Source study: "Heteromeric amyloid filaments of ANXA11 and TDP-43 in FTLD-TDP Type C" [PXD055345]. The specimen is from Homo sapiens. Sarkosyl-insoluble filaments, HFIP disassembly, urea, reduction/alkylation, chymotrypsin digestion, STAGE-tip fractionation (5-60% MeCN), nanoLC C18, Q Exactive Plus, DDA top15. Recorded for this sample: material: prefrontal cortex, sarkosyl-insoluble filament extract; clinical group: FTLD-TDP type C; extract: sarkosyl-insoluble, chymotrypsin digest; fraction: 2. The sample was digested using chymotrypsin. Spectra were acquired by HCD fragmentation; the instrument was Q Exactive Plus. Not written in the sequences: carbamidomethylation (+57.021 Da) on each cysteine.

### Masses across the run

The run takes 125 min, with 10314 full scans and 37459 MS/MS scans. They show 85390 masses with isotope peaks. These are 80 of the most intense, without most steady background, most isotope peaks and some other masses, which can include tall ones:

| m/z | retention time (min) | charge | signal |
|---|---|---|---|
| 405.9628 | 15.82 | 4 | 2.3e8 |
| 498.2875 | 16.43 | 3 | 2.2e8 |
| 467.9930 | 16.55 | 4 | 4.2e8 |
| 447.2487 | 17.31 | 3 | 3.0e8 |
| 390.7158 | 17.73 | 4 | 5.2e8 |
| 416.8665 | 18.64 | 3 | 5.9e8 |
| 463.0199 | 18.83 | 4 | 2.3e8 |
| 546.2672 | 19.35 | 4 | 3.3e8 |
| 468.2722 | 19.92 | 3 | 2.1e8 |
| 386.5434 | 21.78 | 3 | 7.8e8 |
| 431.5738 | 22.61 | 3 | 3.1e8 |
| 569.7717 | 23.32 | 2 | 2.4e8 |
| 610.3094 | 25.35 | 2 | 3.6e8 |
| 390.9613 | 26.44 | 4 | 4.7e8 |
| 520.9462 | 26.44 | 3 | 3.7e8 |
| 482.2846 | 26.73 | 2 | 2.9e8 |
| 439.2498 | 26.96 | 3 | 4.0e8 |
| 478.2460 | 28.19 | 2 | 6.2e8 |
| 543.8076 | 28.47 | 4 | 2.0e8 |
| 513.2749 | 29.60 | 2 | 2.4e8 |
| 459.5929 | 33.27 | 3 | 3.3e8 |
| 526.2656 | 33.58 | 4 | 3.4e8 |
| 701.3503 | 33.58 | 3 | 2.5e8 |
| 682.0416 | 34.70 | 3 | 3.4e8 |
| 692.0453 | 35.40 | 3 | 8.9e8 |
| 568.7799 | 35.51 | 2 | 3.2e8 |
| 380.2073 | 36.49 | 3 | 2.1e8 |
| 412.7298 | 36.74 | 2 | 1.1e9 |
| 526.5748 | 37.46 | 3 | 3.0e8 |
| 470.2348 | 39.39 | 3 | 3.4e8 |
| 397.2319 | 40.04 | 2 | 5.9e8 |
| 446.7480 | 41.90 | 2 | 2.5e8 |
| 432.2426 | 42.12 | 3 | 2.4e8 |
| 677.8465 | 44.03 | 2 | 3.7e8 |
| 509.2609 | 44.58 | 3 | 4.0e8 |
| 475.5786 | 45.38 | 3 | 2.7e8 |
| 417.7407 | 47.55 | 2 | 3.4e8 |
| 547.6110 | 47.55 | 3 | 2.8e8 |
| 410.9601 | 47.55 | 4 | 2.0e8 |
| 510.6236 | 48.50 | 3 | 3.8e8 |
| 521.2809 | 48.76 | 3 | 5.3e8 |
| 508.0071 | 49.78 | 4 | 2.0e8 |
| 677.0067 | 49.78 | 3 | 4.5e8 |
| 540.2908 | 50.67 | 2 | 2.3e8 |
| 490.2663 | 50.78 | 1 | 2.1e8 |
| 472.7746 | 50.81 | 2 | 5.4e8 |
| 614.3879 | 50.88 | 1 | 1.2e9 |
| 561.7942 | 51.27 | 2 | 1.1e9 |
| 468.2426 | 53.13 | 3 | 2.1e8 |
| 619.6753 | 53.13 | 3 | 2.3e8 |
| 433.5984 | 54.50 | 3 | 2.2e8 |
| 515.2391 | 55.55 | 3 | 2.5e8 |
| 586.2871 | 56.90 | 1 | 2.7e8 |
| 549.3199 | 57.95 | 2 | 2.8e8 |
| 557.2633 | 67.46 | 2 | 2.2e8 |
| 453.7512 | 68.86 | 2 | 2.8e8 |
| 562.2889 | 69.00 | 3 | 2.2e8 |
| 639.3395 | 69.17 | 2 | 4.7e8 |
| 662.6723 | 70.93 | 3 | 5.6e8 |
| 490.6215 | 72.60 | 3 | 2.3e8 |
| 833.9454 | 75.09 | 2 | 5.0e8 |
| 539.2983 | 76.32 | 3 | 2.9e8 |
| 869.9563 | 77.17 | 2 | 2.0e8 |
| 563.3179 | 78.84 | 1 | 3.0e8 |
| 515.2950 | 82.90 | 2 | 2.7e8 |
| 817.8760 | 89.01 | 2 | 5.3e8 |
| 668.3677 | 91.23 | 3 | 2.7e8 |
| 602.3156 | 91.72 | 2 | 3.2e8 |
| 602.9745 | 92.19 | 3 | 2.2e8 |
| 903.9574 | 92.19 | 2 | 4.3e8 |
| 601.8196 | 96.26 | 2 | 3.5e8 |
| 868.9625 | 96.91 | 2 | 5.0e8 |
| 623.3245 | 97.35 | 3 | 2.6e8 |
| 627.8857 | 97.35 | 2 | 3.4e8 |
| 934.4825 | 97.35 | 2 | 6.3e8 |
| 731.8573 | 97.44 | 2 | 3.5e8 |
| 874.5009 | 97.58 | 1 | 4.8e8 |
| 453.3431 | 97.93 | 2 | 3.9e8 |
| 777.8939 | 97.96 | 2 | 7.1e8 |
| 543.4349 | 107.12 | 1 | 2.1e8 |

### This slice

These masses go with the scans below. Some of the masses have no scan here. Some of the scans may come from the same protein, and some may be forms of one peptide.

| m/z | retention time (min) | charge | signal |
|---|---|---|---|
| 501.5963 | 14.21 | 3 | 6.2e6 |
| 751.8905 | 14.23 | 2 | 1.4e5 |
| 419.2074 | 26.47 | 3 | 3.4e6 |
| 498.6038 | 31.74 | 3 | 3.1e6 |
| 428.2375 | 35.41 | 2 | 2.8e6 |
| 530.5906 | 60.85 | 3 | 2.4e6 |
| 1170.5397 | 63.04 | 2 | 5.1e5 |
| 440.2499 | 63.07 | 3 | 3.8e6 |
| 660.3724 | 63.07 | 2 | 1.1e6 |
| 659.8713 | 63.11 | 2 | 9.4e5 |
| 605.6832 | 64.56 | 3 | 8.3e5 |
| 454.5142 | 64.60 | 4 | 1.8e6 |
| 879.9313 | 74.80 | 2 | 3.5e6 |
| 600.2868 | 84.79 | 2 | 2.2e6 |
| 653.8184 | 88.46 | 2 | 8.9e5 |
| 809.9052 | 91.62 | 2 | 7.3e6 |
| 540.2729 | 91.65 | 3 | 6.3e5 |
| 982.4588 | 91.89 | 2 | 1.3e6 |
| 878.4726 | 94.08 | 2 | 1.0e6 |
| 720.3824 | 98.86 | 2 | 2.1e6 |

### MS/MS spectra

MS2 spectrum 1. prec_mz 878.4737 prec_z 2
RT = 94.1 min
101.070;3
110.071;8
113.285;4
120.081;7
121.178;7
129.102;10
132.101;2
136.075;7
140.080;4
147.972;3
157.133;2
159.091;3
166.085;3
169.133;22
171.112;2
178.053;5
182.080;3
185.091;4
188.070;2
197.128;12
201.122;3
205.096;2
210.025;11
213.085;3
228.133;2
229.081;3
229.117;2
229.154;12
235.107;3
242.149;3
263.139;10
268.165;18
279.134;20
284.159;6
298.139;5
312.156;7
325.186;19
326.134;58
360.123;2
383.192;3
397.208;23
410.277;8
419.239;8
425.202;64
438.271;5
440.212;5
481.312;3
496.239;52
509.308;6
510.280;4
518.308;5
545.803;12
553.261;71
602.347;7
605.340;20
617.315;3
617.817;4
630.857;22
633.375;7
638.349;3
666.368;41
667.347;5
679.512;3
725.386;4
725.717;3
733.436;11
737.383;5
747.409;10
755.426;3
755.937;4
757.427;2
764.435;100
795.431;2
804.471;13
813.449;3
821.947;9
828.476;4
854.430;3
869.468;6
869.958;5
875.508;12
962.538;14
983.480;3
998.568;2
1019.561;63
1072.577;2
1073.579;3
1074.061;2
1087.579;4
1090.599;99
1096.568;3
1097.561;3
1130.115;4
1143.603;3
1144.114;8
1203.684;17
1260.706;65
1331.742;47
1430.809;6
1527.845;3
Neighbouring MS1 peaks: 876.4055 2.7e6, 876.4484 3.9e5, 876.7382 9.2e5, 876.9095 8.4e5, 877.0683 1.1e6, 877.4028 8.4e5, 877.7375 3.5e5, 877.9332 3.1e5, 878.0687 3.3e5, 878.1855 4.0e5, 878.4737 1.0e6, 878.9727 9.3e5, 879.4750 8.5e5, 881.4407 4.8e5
Labelled peaks: y1+ +F = 166.085; y2+ +P = 263.139; y3+ +R = 419.239; y4+ +V = 518.308; y5+ +S = 605.340; y6+ +K = 733.436; y7+ +A = 804.471; y8+ +A = 875.508; y9+ +S = 962.538; y10+ +G = 1019.561; y10++ = 510.280; y11+ +A = 1090.599; y11++ = 545.803; y12+ +I = 1203.684; y12++ = 602.347; y13+ +G = 1260.706; y13++ = 630.857; y14+ +A = 1331.742; y14++ = 666.368; y15+ +V = 1430.809; y16++ +P = 764.435; y17++ +D = 821.947; b2+ +[+42.0106]-AD = 229.081; b3+ +P = 326.134; b4+ +V = 425.202; b5+ +A = 496.239; b6+ +G = 553.261; b8+ +IA = 737.383; b16++ = 747.409; y11-NH3+ = 1073.579; y16-H2O++ = 755.426; a3+ = 298.139; a4+ = 397.208; prec-H2O++ = 869.468; prec-NH3++ = 869.958; PV-CO internal = 169.133; VA internal = 171.112; DP-CO internal = 185.091; PV internal = 197.128; DP internal = 213.085; VAG internal = 228.133; AGI internal = 242.149; PVA internal = 268.165; DPV internal = 312.156; PVAG internal = 325.186; DPVA internal = 383.192; PVAGI internal = 438.271; PVAGIA internal = 509.308; imm(F) = 120.081
Possible sequences: {"[+42.0106]-ADPVAGIAGSAAKSVRPF": "99%"}
Source protein: GAS2-like protein 1 (GAS2L1, Q99501)

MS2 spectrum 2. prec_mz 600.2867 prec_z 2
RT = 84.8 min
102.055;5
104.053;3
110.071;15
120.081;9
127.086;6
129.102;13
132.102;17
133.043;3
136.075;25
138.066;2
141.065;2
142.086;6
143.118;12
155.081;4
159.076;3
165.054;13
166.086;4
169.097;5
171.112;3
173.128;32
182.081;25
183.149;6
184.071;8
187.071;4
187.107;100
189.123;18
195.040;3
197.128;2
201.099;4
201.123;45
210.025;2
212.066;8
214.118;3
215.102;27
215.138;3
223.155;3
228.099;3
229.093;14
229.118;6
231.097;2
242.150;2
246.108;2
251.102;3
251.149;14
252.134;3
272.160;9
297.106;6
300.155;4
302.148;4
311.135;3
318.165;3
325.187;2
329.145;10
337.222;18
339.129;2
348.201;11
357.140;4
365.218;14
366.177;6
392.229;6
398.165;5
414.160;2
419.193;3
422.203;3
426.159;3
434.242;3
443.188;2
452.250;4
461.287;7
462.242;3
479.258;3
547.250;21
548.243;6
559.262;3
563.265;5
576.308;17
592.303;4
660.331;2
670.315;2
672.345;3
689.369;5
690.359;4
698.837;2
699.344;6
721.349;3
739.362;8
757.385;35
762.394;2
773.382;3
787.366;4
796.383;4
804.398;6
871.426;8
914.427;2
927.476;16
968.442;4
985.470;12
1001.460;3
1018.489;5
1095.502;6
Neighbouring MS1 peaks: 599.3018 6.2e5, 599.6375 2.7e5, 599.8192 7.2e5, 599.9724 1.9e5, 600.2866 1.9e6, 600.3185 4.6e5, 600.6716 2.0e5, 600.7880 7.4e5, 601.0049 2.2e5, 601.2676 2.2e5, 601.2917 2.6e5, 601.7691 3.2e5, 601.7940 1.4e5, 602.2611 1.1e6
Labelled peaks: y1+ +Y = 182.081; y2+ +D = 297.106; y4+ +HL = 547.250; y5+ +L = 660.331; y6+ +P = 757.385; y7+ +N = 871.426; y8+ +N = 985.470; b2+ +DV = 215.102; b3+ +N = 329.145; b4+ +N = 443.188; b9+ = 1018.489; y8-NH3+ = 968.442; b3-H2O+ = 311.135; b4-NH3+ = 426.159; b9-NH3+ = 1001.460; a2+ = 187.107; NPL internal = 325.187; PLH internal = 348.201; HLD internal = 366.177; PLHL internal = 461.287; NPLH internal = 462.242; LHLD internal = 479.258; PLHLD internal = 576.308; imm(H) = 110.071; imm(Y) = 136.075
Possible sequences: {"DVNNPLHLDY": "99%"}
Source protein: Ubiquitin-like modifier-activating enzyme 1 (UBA1, P22314)

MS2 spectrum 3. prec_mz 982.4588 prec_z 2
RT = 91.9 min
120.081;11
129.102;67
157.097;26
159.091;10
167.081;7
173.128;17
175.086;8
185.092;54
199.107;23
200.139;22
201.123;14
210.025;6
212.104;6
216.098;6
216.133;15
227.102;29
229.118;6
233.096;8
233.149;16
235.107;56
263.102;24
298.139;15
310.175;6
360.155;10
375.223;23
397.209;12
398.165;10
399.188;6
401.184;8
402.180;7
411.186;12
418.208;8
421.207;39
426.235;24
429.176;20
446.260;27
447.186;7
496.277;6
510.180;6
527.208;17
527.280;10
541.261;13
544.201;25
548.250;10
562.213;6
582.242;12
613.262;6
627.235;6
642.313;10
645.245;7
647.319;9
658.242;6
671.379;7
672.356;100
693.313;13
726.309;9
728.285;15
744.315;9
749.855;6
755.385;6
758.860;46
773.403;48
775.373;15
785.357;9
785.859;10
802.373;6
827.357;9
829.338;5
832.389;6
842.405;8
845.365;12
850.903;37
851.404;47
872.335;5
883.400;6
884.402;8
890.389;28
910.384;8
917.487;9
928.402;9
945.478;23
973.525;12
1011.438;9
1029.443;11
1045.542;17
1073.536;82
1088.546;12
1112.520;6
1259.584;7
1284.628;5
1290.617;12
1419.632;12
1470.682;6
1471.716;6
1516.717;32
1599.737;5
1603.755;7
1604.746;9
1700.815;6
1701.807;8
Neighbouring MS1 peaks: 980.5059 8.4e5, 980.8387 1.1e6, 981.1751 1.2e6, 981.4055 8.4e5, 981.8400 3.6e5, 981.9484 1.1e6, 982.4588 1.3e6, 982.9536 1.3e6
Labelled peaks: y2+ +TL = 233.149; y8+ = 890.389; b4+ = 548.250; b5+ +V = 647.319; b6+ +Q = 775.373; b7+ +G = 832.389; b8+ +L = 945.478; b9+ +Q = 1073.536; b11+ +PN = 1284.628; b13+ +GE = 1470.682; b14+ +E = 1599.737; b3-NH3+ = 402.180; a8+ = 917.487; a9+ = 1045.542; imm(F) = 120.081
Possible sequences: {"DRFEVQGLQPNGEEMTL via the M+1 peak": "90%"}
Source protein: Ubiquitin-like modifier-activating enzyme 1 (UBA1, P22314)

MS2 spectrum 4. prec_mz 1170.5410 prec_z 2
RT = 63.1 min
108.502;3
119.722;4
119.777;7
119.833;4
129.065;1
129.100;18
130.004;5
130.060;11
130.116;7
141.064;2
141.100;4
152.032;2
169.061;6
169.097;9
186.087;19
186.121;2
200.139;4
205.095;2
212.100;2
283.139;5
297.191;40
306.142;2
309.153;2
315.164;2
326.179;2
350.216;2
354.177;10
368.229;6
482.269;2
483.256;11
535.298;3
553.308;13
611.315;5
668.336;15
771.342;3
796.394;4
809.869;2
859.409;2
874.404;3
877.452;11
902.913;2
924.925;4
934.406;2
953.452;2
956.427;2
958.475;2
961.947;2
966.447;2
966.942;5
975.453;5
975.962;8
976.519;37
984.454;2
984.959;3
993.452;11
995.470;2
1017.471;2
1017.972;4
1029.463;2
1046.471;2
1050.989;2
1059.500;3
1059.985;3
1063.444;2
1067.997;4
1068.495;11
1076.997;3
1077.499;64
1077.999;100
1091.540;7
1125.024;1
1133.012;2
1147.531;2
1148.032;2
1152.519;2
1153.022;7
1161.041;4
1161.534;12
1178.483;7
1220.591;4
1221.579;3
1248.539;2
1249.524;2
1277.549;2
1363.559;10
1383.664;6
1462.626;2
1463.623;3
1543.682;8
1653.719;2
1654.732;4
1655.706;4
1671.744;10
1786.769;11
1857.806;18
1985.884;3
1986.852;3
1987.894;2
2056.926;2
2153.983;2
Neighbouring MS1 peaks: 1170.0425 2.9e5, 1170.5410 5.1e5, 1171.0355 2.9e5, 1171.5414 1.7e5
Labelled peaks: y1+ +W = 205.095; y2+ +T = 306.142; y7+ = 877.452; y8+ +V = 976.519; y9+ +D = 1091.540; y10+ +E = 1220.591; y11+ +Y = 1383.664; y12+ +C = 1543.682; y13+ +Q = 1671.744; y14+ +D = 1786.769; y15+ +A = 1857.806; y16+ +K = 1985.884; y16++ = 993.452; y17+ +A = 2056.926; y18+ +P = 2153.983; y18++ = 1077.499; b2+ +GQ = 186.087; b3+ +P = 283.139; b4+ +A = 354.177; b5+ +K = 482.269; b6+ +A = 553.308; b7+ +D = 668.336; b8+ +Q = 796.394; b9+ +C = 956.427; b11+ +YE = 1248.539; b12+ +D = 1363.559; b13+ +V = 1462.626; b14++ +R = 809.869; b15++ +V = 859.409; b16++ +S = 902.913; b17++ +Q = 966.942; b18++ +T = 1017.471; b19++ +T = 1067.997; y13-H2O+ = 1653.719; y13-NH3+ = 1654.732; y16-H2O++ = 984.454; y18-H2O++ = 1068.495; y19-NH3++ = 1133.012; b2-NH3+ = 169.061; b6-H2O+ = 535.298; a4+ = 326.179; prec-H2O++ = 1161.041; prec-NH3++ = 1161.534; PA-CO internal = 141.100; PA internal = 169.097; AK internal = 200.139; PAK internal = 297.191; KAD internal = 315.164; PAKA internal = 368.229; PAKAD internal = 483.256; PAKADQ internal = 611.315; y16-H2O++ 13C = 984.959; b18++ 13C = 1017.972; y18++ 13C = 1077.999; b13+ 13C = 1463.623
Possible sequences: {"GQPAKADQCYEDVRVSQTTW via the M+1 peak": "99%"}
Source protein: Coronin-1A (CORO1A, P31146)

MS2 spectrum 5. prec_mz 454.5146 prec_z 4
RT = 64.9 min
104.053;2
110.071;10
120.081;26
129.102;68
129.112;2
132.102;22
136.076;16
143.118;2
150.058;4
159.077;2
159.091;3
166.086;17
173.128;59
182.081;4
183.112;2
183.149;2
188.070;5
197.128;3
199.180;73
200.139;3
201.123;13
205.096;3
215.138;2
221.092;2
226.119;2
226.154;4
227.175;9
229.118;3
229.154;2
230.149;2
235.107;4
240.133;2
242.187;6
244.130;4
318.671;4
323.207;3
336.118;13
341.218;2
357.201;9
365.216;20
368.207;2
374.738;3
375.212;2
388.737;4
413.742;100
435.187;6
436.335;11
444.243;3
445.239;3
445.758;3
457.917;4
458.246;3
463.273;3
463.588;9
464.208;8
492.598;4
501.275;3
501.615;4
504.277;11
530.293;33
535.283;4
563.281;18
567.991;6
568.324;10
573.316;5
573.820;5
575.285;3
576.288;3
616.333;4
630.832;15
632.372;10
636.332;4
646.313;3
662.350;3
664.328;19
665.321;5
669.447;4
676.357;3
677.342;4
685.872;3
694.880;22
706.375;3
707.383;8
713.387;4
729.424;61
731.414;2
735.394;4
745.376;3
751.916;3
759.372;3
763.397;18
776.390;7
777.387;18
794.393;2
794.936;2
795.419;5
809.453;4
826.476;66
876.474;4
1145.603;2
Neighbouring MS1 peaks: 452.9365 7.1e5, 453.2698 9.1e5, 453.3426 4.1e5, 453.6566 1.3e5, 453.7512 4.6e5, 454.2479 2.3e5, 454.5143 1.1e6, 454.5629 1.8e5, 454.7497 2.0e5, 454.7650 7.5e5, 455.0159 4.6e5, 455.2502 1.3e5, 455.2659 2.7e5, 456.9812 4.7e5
Labelled peaks: y1+ +L = 132.102; y4+ +SRE = 504.277; y5+ +K = 632.372; y6+ +P = 729.424; y6++ = 365.216; y7+ +P = 826.476; y7++ = 413.742; y8++ +V = 463.273; y10++ +GY = 573.316; y11++ +D = 630.832; y12++ +K = 694.880; y12+++ = 463.588; y14++ +SL = 794.936; y14+++ = 530.293; y15+++ +I = 567.991; b2+ +LI = 227.175; y4-NH3++ = 244.130; y7-NH3+ = 809.453; y12-H2O++ = 685.872; a2+ = 199.180; IS-CO internal = 173.128; IS-H2O internal = 183.112; VP internal = 197.128; IS internal = 201.123; GY internal = 221.092; PK internal = 226.154; LK internal = 242.187; PPK internal = 323.207; DGY internal = 336.118; DGYV internal = 435.187; SLKD internal = 444.243; KSRE internal = 501.275; imm(R) = 129.112; imm(Y) = 136.076; y15+++ 13C = 568.324; y10++ 13C = 573.820
Possible sequences: {"LISLKDGYVPPKSREL": "99%"}
Source protein: Coronin-1A (CORO1A, P31146)

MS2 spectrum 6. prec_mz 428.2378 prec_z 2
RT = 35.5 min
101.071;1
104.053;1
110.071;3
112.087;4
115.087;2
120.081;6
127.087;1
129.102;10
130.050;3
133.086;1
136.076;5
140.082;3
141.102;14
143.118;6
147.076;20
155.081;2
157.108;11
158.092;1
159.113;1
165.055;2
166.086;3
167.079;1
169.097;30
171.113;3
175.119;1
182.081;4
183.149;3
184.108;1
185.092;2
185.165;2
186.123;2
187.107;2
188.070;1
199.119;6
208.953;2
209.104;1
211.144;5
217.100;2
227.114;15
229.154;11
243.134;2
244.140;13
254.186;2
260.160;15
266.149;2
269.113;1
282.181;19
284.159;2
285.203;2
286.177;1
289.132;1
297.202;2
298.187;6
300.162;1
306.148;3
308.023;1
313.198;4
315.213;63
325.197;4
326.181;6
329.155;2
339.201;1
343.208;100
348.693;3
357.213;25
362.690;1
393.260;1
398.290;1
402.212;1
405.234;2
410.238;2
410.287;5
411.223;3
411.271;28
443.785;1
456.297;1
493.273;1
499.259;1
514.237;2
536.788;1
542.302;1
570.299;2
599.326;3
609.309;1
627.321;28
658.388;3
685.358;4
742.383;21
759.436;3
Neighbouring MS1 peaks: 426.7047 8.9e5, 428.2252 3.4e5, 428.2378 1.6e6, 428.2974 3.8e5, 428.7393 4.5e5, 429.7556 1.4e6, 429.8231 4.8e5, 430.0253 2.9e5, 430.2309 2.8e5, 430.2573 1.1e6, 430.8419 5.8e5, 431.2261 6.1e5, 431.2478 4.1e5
Labelled peaks: y2+ +PL = 229.154; y3+ +G = 286.177; y4+ +A = 357.213; y7+ +GRD = 685.358; y8+ +G = 742.383; b2+ +LG = 171.113; b5+ +GRD = 499.259; b6+ +A = 570.299; b7+ +G = 627.321; b8++ +P = 362.690; y2-H2O+ = 211.144; y4-H2O+ = 339.201; b4-NH3++ = 184.108; b7-H2O+ = 609.309; a2+ = 143.118; a6+ = 542.302; a7+ = 599.326; imm(R-NH3) = 112.087
Possible sequences: {"LGGRDAGPL": "99%"}
Source protein: Coronin-1A (CORO1A, P31146)

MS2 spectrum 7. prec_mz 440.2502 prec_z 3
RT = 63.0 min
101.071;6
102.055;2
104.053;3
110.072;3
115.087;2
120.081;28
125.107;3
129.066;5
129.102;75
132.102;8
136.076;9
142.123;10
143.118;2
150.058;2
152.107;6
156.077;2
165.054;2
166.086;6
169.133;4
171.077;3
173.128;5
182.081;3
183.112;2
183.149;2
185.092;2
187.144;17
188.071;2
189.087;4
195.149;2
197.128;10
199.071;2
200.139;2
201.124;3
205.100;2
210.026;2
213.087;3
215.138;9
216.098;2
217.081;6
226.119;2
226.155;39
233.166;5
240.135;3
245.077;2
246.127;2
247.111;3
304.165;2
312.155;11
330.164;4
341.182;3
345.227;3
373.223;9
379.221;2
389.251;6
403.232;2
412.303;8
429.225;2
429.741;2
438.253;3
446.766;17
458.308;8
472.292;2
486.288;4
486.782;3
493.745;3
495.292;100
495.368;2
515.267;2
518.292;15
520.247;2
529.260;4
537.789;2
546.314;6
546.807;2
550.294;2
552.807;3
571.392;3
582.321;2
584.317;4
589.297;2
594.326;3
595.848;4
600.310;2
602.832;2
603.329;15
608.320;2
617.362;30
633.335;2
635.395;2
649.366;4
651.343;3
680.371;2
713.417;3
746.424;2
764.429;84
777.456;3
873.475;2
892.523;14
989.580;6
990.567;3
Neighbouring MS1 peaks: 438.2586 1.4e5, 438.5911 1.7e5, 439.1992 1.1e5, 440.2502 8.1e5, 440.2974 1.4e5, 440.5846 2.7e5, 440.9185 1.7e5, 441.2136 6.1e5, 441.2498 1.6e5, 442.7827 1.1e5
Labelled peaks: y1+ +L = 132.102; y3+ +RT = 389.251; y4+ +E = 518.292; y5+ +V = 617.362; y6+ +F = 764.429; y7+ +K = 892.523; y7++ = 446.766; y8+ +P = 989.580; y8++ = 495.292; y9++ +D = 552.807; y10++ +T = 603.329; b2+ +LT = 215.138; b3+ +D = 330.164; b10++ = 594.326; y6-H2O+ = 746.424; y7-NH3++ = 438.253; y8-H2O++ = 486.288; y8-NH3++ = 486.782; b2-H2O+ = 197.128; b3-H2O+ = 312.155; a2+ = 187.144; DP-CO internal = 185.092; TD-CO internal = 189.087; TD-H2O internal = 199.071; DP internal = 213.087; TD internal = 217.081; PK internal = 226.155; DPK internal = 341.182; PKF internal = 373.223; PKFV internal = 472.292; imm(E) = 102.055; imm(F) = 120.081
Possible sequences: {"LTDPKFVERTL": "99%"}
Source protein: Ubiquitin-like modifier-activating enzyme 1 (UBA1, P22314)

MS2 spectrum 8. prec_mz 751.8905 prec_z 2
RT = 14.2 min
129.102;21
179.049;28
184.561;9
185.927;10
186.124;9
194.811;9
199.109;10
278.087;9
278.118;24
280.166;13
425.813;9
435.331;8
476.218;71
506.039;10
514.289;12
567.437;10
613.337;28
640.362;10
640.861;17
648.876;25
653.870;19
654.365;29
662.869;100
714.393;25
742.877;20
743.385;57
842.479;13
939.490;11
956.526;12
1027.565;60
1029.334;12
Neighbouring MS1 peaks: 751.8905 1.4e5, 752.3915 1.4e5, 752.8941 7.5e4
Labelled peaks: y1+ +C = 179.049; y2+ +V = 278.118; y4+ +PT = 476.218; b2+ +GK = 186.124; b7+ = 714.393; b8+ +K = 842.479; b9+ +N = 956.526; b10+ +A = 1027.565; b10++ = 514.289; b12++ +PT = 613.337; b13++ +V = 662.869; b13-H2O++ = 653.870; prec-NH3++ = 743.385; PT internal = 199.109
Possible sequences: {"GKTGRVDKNAPTVC": "99%"}
Source protein: Coronin-1A (CORO1A, P31146)

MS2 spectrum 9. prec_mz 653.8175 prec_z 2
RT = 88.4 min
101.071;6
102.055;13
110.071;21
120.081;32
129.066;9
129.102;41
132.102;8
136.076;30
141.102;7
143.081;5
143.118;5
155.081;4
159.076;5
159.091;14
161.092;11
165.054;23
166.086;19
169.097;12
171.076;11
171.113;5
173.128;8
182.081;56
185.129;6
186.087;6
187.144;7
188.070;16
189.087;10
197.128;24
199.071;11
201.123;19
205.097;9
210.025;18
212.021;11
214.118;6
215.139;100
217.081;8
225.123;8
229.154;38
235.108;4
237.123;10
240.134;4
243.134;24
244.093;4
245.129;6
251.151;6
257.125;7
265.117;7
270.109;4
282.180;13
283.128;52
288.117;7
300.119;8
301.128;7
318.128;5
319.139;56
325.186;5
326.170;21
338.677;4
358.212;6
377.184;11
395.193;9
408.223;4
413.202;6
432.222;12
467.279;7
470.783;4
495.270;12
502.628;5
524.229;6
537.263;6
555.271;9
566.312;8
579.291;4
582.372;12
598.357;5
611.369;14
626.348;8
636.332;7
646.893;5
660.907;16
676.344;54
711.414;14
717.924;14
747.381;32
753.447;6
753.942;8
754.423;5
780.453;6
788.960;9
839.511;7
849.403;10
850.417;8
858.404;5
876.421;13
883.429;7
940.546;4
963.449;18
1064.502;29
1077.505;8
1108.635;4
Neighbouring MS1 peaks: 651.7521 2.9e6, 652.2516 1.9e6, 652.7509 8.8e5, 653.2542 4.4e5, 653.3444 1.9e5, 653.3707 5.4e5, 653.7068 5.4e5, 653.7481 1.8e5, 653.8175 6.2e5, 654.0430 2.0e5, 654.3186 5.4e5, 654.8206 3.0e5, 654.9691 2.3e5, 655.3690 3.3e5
Labelled peaks: y1+ +Y = 182.081; y2+ +H = 319.139; y3+ +L = 432.222; y4+ +F = 579.291; y5+ +P = 676.344; y5++ = 338.677; y6+ +A = 747.381; y7+ +E = 876.421; y8+ +S = 963.449; y9+ +T = 1064.502; b2+ +EI = 243.134; y2-H2O+ = 301.128; b2-H2O+ = 225.123; b3-H2O+ = 326.170; b4-H2O+ = 413.202; a1+ = 102.055; a2+ = 215.139; AP-CO internal = 141.102; TS-CO internal = 161.092; AP internal = 169.097; TS-H2O internal = 171.076; TS internal = 189.087; SE-H2O internal = 199.071; SE internal = 217.081; PF internal = 245.129; LH internal = 251.151; SEA-H2O internal = 270.109; SEA internal = 288.117; TSE-H2O internal = 300.119; TSE internal = 318.128; PFL internal = 358.212; PFLH internal = 495.270; imm(H) = 110.071; imm(F) = 120.081; imm(Y) = 136.076
Possible sequences: {"EITSEAPFLHY": "99%"}
Source protein: Coronin-1A (CORO1A, P31146)

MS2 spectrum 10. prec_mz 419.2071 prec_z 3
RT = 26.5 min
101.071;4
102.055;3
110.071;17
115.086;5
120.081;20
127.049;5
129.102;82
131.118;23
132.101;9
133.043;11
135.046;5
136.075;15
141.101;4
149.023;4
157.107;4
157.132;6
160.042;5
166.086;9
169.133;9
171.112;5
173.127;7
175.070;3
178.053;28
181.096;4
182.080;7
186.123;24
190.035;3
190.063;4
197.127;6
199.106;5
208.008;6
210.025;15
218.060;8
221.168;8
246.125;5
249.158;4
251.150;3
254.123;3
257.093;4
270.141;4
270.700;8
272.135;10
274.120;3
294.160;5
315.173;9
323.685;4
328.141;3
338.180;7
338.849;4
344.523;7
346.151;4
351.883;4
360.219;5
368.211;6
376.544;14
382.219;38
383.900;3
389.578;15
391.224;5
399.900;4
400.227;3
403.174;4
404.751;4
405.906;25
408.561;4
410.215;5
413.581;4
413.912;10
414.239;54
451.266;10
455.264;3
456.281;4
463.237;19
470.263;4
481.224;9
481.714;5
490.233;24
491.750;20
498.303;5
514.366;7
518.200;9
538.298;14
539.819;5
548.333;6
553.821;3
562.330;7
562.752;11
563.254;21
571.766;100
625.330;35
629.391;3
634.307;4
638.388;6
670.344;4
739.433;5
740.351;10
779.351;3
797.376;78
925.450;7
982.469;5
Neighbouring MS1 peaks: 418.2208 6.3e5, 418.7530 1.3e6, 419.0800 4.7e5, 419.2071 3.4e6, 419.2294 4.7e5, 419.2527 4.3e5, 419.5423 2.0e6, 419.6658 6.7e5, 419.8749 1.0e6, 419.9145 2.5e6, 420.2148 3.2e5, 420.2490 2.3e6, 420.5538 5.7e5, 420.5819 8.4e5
Labelled peaks: y1+ +Y = 182.080; y2+ +R = 338.180; y3+ +I = 451.266; y4+ +S = 538.298; y5+ +S = 625.330; y6+ +D = 740.351; y7+ +G = 797.376; y8++ +K = 463.237; y9++ +G = 491.750; y10++ +C = 571.766; b2+ +LC = 274.120; b8++ = 403.174; y7-H2O+ = 779.351; y10-H2O++ = 562.752; y10-NH3++ = 563.254; a2+ = 246.125; CGK internal = 346.151; imm(C(cam)) = 133.043; imm(Y) = 136.075
Possible sequences: {"LCGKGDSSIRY": "99%"}
Source protein: Coronin-1A (CORO1A, P31146) (or a close relative)

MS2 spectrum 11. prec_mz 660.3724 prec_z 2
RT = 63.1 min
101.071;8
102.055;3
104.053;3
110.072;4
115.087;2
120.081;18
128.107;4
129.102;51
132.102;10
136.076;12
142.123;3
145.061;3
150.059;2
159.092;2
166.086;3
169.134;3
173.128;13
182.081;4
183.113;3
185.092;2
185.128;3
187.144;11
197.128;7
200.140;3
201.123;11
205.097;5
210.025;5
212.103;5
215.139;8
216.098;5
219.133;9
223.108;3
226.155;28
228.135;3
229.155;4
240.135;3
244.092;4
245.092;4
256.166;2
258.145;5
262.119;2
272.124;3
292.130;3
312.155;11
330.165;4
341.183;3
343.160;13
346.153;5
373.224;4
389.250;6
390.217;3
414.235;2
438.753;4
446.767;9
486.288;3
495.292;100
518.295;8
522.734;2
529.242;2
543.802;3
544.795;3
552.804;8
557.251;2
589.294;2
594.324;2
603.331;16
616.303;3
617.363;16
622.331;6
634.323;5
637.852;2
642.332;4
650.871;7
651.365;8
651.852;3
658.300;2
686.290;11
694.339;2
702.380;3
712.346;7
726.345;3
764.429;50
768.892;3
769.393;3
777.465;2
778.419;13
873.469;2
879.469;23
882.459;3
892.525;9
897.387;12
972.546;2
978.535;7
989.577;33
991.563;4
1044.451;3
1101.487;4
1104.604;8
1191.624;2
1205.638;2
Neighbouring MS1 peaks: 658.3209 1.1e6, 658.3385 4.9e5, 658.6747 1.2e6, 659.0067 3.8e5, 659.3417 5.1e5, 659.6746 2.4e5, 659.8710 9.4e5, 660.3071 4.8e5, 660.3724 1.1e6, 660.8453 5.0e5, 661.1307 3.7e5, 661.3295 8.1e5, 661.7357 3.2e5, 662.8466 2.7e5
Labelled peaks: y1+ +L = 132.102; y3+ +RT = 389.250; y4+ +E = 518.295; y5+ +V = 617.363; y6+ +F = 764.429; y7+ +K = 892.525; y7++ = 446.767; y8+ +P = 989.577; y8++ = 495.292; y9+ +D = 1104.604; y9++ = 552.804; y10++ +T = 603.331; b2+ +LT = 215.139; b3+ +D = 330.165; b6+ +PKF = 702.380; b9++ +VER = 543.802; b10++ +T = 594.324; y8-NH3+ = 972.546; y8-H2O++ = 486.288; b2-H2O+ = 197.128; b3-H2O+ = 312.155; a2+ = 187.144; prec-H2O++ = 650.871; prec-NH3++ = 651.365; PK internal = 226.155; DPK internal = 341.183; PKF internal = 373.224; imm(E) = 102.055; imm(F) = 120.081
Possible sequences: {"LTDPKFVERTL via the M+1 peak": "99%"}
Source protein: Ubiquitin-like modifier-activating enzyme 1 (UBA1, P22314)

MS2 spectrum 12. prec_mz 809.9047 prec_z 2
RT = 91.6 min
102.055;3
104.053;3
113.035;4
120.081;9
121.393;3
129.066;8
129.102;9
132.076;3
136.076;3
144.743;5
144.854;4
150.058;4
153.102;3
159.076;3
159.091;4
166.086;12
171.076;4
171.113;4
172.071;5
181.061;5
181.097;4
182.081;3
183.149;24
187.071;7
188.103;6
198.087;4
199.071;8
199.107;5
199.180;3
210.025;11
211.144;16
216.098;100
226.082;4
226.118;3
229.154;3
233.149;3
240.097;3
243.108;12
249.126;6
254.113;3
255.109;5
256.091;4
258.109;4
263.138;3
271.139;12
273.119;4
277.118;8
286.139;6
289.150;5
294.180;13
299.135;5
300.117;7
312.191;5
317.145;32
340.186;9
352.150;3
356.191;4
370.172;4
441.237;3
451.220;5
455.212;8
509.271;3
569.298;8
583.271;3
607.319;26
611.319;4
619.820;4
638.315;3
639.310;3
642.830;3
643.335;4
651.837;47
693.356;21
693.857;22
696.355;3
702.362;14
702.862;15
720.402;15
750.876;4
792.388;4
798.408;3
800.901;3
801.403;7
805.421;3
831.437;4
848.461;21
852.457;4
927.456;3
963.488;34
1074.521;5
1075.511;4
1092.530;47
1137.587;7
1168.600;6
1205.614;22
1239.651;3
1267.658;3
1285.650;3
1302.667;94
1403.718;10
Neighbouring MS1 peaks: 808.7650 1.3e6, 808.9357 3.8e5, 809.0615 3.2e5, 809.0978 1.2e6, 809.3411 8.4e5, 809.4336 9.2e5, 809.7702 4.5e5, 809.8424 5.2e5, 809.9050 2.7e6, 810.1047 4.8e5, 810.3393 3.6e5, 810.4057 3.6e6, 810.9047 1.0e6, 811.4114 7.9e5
Labelled peaks: y1+ +F = 166.086; y3+ +GE = 352.150; y4+ +V = 451.220; y5+ +R = 607.319; y6+ +L = 720.402; y7+ +Q = 848.461; y8+ +D = 963.488; y9+ +E = 1092.530; y10+ +L = 1205.614; y11+ +P = 1302.667; y11++ = 651.837; y12+ +T = 1403.718; y12++ = 702.362; b2+ +TN = 216.098; b3+ +T = 317.145; b10+ = 1168.600; b11+ +V = 1267.658; y2-H2O+ = 277.118; y7-NH3+ = 831.437; y9-H2O+ = 1074.521; y9-NH3+ = 1075.511; y11-NH3+ = 1285.650; y11-H2O++ = 642.830; y12-H2O++ = 693.356; y13-NH3++ = 750.876; b2-H2O+ = 198.087; b2-NH3+ = 199.071; b3-H2O+ = 299.135; b3-NH3+ = 300.117; b5-H2O+ = 509.271; b6-H2O+ = 638.315; a2+ = 188.103; a3+ = 289.150; prec-H2O++ = 800.901; GE-CO internal = 159.076; TP-CO internal = 171.113; TP-H2O internal = 181.097; PL-CO internal = 183.149; GE internal = 187.071; TP internal = 199.107; PL internal = 211.144; VGE internal = 286.139; TPL-H2O internal = 294.180; TPL internal = 312.191; PLE internal = 340.186; TPLE internal = 441.237; PLED internal = 455.212; PLEDQ internal = 583.271; PLEDQL internal = 696.355; imm(E) = 102.055; imm(F) = 120.081; y11-H2O++ 13C = 643.335; y12-H2O++ 13C = 693.857; y12++ 13C = 702.862
Possible sequences: {"TNTPLEDQLRVGEF": "99%"}
Source protein: Ubiquitin-like modifier-activating enzyme 1 (UBA1, P22314)

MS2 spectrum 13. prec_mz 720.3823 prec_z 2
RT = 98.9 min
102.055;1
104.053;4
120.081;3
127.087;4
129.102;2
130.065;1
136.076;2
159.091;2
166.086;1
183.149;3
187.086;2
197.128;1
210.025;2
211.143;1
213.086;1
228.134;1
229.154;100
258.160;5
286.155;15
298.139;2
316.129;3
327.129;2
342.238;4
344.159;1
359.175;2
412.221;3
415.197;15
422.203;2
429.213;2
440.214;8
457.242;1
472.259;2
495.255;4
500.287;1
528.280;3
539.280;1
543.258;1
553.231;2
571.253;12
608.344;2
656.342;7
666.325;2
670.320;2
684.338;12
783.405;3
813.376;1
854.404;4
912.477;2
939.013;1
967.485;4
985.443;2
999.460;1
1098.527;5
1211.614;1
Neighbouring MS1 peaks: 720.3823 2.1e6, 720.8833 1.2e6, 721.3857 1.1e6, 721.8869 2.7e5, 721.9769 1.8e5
Labelled peaks: y2+ +PL = 229.154; y3+ +L = 342.238; y9+ = 912.477; b2+ +VW = 286.155; b3+ +E = 415.197; b4+ +I = 528.280; b8+ = 854.404; b9+ +L = 967.485; b10+ +M = 1098.527; b11+ +L = 1211.614; y2-H2O+ = 211.143; a2+ = 258.160; a4+ = 500.287; PD internal = 213.086; GGL internal = 228.134; WE internal = 316.129; PDGG internal = 327.129; GGLM internal = 359.175; WEI internal = 429.213; PDGGL internal = 440.214; PDGGLM internal = 571.253; imm(E) = 102.055; imm(M) = 104.053; imm(W) = 159.091
Possible sequences: {"VWEIPDGGLMLPL": "99%"}
Source protein: Coronin-1A (CORO1A, P31146)

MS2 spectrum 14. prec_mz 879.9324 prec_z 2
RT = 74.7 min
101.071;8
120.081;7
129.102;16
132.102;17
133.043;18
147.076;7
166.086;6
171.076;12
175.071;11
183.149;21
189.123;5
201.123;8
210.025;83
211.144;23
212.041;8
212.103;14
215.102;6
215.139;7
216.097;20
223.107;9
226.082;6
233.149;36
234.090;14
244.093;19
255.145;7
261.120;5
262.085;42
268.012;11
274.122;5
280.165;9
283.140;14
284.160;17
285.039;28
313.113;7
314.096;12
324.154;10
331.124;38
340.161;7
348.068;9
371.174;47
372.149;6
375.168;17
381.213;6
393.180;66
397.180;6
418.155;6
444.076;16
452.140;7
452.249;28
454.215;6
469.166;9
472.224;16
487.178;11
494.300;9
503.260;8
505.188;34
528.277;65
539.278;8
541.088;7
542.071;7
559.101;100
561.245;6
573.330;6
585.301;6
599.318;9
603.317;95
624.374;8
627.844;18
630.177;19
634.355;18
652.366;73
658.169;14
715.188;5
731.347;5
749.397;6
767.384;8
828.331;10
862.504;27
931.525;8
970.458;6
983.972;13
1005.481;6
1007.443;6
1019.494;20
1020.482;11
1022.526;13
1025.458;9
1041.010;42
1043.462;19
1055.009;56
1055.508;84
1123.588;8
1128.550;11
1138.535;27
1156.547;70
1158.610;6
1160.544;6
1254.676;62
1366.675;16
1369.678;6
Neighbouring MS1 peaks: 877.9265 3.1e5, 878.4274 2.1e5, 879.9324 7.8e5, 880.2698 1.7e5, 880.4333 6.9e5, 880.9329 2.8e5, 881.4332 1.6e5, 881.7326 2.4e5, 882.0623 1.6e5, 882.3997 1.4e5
Labelled peaks: y1+ +L = 132.102; y2+ +T = 233.149; y3+ +C = 393.180; y5+ +PI = 603.317; y8+ +KSI = 931.525; y11+ +PPE = 1254.676; y11++ = 627.844; b2+ +SS = 175.071; b5+ +SQD = 505.188; b8+ +PPE = 828.331; b10+ +KS = 1043.462; b11+ +I = 1156.547; b13+ +PI = 1366.675; y2-H2O+ = 215.139; y3-H2O+ = 375.168; y5-H2O+ = 585.301; b3-H2O+ = 244.093; b4-H2O+ = 372.149; b5-H2O+ = 487.178; b10-H2O+ = 1025.458; b11-H2O+ = 1138.535; a2+ = 147.076; a11+ = 1128.550; SQD-H2O internal = 313.113; PPE internal = 324.154; SQD internal = 331.124; PIC internal = 371.174; SSQD internal = 418.155; PPEK internal = 452.249; PICT internal = 472.224; PPEKS internal = 539.278; PPEKSI internal = 652.366; imm(Q) = 101.071; imm(C(cam)) = 133.043
Possible sequences: {"SSSQDPPEKSIPICTL": "99%"}
Source protein: Ubiquitin-like modifier-activating enzyme 1 (UBA1, P22314)

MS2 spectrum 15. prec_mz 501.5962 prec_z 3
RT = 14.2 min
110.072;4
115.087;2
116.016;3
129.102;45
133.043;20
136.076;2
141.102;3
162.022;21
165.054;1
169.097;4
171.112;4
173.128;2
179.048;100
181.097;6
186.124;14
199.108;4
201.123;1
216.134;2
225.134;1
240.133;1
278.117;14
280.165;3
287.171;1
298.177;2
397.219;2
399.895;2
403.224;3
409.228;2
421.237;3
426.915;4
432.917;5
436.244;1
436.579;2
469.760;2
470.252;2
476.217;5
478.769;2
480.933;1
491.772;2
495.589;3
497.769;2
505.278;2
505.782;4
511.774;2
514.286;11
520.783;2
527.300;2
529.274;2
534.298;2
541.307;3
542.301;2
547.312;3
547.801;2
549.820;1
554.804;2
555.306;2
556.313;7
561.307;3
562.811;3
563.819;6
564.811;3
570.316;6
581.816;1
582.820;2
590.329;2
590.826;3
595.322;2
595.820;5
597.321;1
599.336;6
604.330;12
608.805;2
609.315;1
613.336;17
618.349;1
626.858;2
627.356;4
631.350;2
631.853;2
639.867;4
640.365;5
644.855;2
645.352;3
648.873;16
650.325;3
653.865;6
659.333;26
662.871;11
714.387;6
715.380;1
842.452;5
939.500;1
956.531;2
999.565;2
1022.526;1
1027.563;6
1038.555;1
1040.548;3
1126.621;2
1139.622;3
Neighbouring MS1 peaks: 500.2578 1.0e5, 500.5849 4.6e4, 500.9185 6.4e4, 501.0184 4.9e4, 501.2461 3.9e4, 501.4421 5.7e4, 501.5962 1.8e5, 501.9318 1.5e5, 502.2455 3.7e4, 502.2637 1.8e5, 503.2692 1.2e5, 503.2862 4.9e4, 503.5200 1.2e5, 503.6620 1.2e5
The same neutral mass as scan 8, in a different charge state and at about the same time. Shared peaks include that scan's b9+, b10+, b10++, b12++, b13++, y1+, y2+ and y4+.
Labelled peaks: y1+ +C = 179.048; y2+ +V = 278.117; y4+ +PT = 476.217; y11++ = 608.805; y12++ +T = 659.333; b2+ +GK = 186.124; b3+ +T = 287.171; b7+ = 714.387; b9+ +KN = 956.531; b9++ = 478.769; b10+ +A = 1027.563; b10++ = 514.286; b11++ +P = 562.811; b12++ +T = 613.336; b13++ +V = 662.871; y12-H2O++ = 650.325; b2-NH3+ = 169.097; b9-NH3+ = 939.500; b9-H2O++ = 469.760; b9-NH3++ = 470.252; b10-H2O++ = 505.278; b12-H2O++ = 604.330; b13-H2O++ = 653.865; a10+ = 999.565; prec-H2O+++ = 495.589; PT-CO internal = 171.112; TV-CO internal = 173.128; PT-H2O internal = 181.097; PT internal = 199.108; TV internal = 201.123; PTV-H2O internal = 280.165; PTV internal = 298.177; imm(C(cam)) = 133.043
Possible sequences: {"GKTGRVDKNAPTVC": "99%"}
Source protein: Coronin-1A (CORO1A, P31146)

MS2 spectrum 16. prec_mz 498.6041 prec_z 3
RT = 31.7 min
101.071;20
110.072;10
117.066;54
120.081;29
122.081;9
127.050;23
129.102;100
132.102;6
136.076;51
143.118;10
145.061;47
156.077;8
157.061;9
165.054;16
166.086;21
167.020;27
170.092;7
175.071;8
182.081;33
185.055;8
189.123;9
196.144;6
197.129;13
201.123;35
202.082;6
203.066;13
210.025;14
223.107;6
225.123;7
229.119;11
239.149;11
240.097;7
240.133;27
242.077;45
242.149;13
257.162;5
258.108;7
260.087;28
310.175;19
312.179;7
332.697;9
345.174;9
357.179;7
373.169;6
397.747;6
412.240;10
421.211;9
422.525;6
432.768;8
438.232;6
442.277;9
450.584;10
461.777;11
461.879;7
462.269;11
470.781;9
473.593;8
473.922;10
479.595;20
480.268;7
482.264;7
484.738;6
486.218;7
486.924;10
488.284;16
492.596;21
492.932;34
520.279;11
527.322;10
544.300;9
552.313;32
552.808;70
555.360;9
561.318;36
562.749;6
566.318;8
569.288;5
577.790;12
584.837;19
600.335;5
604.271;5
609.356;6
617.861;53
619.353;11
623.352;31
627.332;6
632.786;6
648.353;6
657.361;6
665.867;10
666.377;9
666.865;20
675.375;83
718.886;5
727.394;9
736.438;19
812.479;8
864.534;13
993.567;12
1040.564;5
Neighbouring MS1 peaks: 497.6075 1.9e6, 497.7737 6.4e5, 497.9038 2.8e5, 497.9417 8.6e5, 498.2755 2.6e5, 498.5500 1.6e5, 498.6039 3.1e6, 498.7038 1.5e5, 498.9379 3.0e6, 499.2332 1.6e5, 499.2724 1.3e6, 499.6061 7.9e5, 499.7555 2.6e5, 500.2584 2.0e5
Labelled peaks: y1+ +Y = 182.081; y2+ +K = 310.175; y3+ +Q = 438.232; y5+ +GK = 623.352; y5++ = 312.179; y6+ +L = 736.438; y7+ +K = 864.534; y7++ = 432.768; y8+ +E = 993.567; y9++ +Q = 561.318; y10++ +L = 617.861; y10+++ = 412.240; y11++ +D = 675.375; y11+++ = 450.584; y12++ +S = 718.886; y12+++ = 479.595; b2+ +GS = 145.061; b3+ +D = 260.087; b4+ +L = 373.169; y3-NH3+ = 421.211; y8-H2O++ = 488.284; y9-H2O++ = 552.313; y9-NH3++ = 552.808; y11-NH3++ = 666.865; b2-H2O+ = 127.050; b3-H2O+ = 242.077; b10-NH3++ = 520.279; b12-NH3++ = 648.353; a2+ = 117.066; a4+ = 345.174; prec-H2O+++ = 492.596; prec-NH3+++ = 492.932; SD-CO internal = 175.071; SD-H2O internal = 185.055; DL-CO internal = 201.123; SD internal = 203.066; DL internal = 229.119; QE-H2O internal = 240.097; LQ internal = 242.149; KQ internal = 257.162; QE internal = 258.108; DLQ internal = 357.179; GKQK internal = 442.277; DLQE internal = 486.218; imm(Q) = 101.071; imm(Y) = 136.076
Possible sequences: {"GSDLQEKLGKQKY": "99%"}
Source protein: Ubiquitin-like modifier-activating enzyme 1 (UBA1, P22314)

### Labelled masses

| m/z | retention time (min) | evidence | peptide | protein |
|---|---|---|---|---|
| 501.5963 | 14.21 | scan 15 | GKTGRVDKNAPTVC | CORO1A |
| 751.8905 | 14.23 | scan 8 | GKTGRVDKNAPTVC | CORO1A |
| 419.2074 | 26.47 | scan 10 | LCGKGDSSIRY | CORO1A (or a close relative) |
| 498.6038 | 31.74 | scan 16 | GSDLQEKLGKQKY | UBA1 |
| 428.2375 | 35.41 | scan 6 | LGGRDAGPL | CORO1A |
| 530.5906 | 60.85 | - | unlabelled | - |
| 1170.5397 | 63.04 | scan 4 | GQPAKADQCYEDVRVSQTTW via the M+1 peak | CORO1A |
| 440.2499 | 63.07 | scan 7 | LTDPKFVERTL | UBA1 |
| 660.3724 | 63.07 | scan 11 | LTDPKFVERTL via the M+1 peak | UBA1 |
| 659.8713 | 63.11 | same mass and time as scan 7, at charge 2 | LTDPKFVERTL | UBA1 |
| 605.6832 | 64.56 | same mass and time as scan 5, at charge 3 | LISLKDGYVPPKSREL | CORO1A |
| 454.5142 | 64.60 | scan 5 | LISLKDGYVPPKSREL | CORO1A |
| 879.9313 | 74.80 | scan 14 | SSSQDPPEKSIPICTL | UBA1 |
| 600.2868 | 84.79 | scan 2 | DVNNPLHLDY | UBA1 |
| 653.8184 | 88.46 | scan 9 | EITSEAPFLHY | CORO1A |
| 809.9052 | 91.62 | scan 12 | TNTPLEDQLRVGEF | UBA1 |
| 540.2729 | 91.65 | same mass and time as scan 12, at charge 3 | TNTPLEDQLRVGEF | UBA1 |
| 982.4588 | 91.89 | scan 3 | DRFEVQGLQPNGEEMTL via the M+1 peak | UBA1 |
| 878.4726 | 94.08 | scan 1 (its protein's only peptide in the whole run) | [+42.0106]-ADPVAGIAGSAAKSVRPF | GAS2L1 (rests on one peptide) |
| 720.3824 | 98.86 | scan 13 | VWEIPDGGLMLPL | CORO1A |

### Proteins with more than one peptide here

- Scans 2, 3, 7, 11, 12, 14 and 16: 6 peptides of Ubiquitin-like modifier-activating enzyme 1 (UBA1, P22314). These scans cover residues 165-178, 459-471, 619-634, 667-677, 755-764 and 956-972 of its 1058 residues.
- Scans 4, 5, 6, 8, 9, 10, 13 and 15: 7 peptides of Coronin-1A (CORO1A, P31146). These scans cover residues 16-35, 65-78, 108-120, 284-294, 296-306 and 380-404 of its 461 residues. 1 of the peptides could also come from a close relative.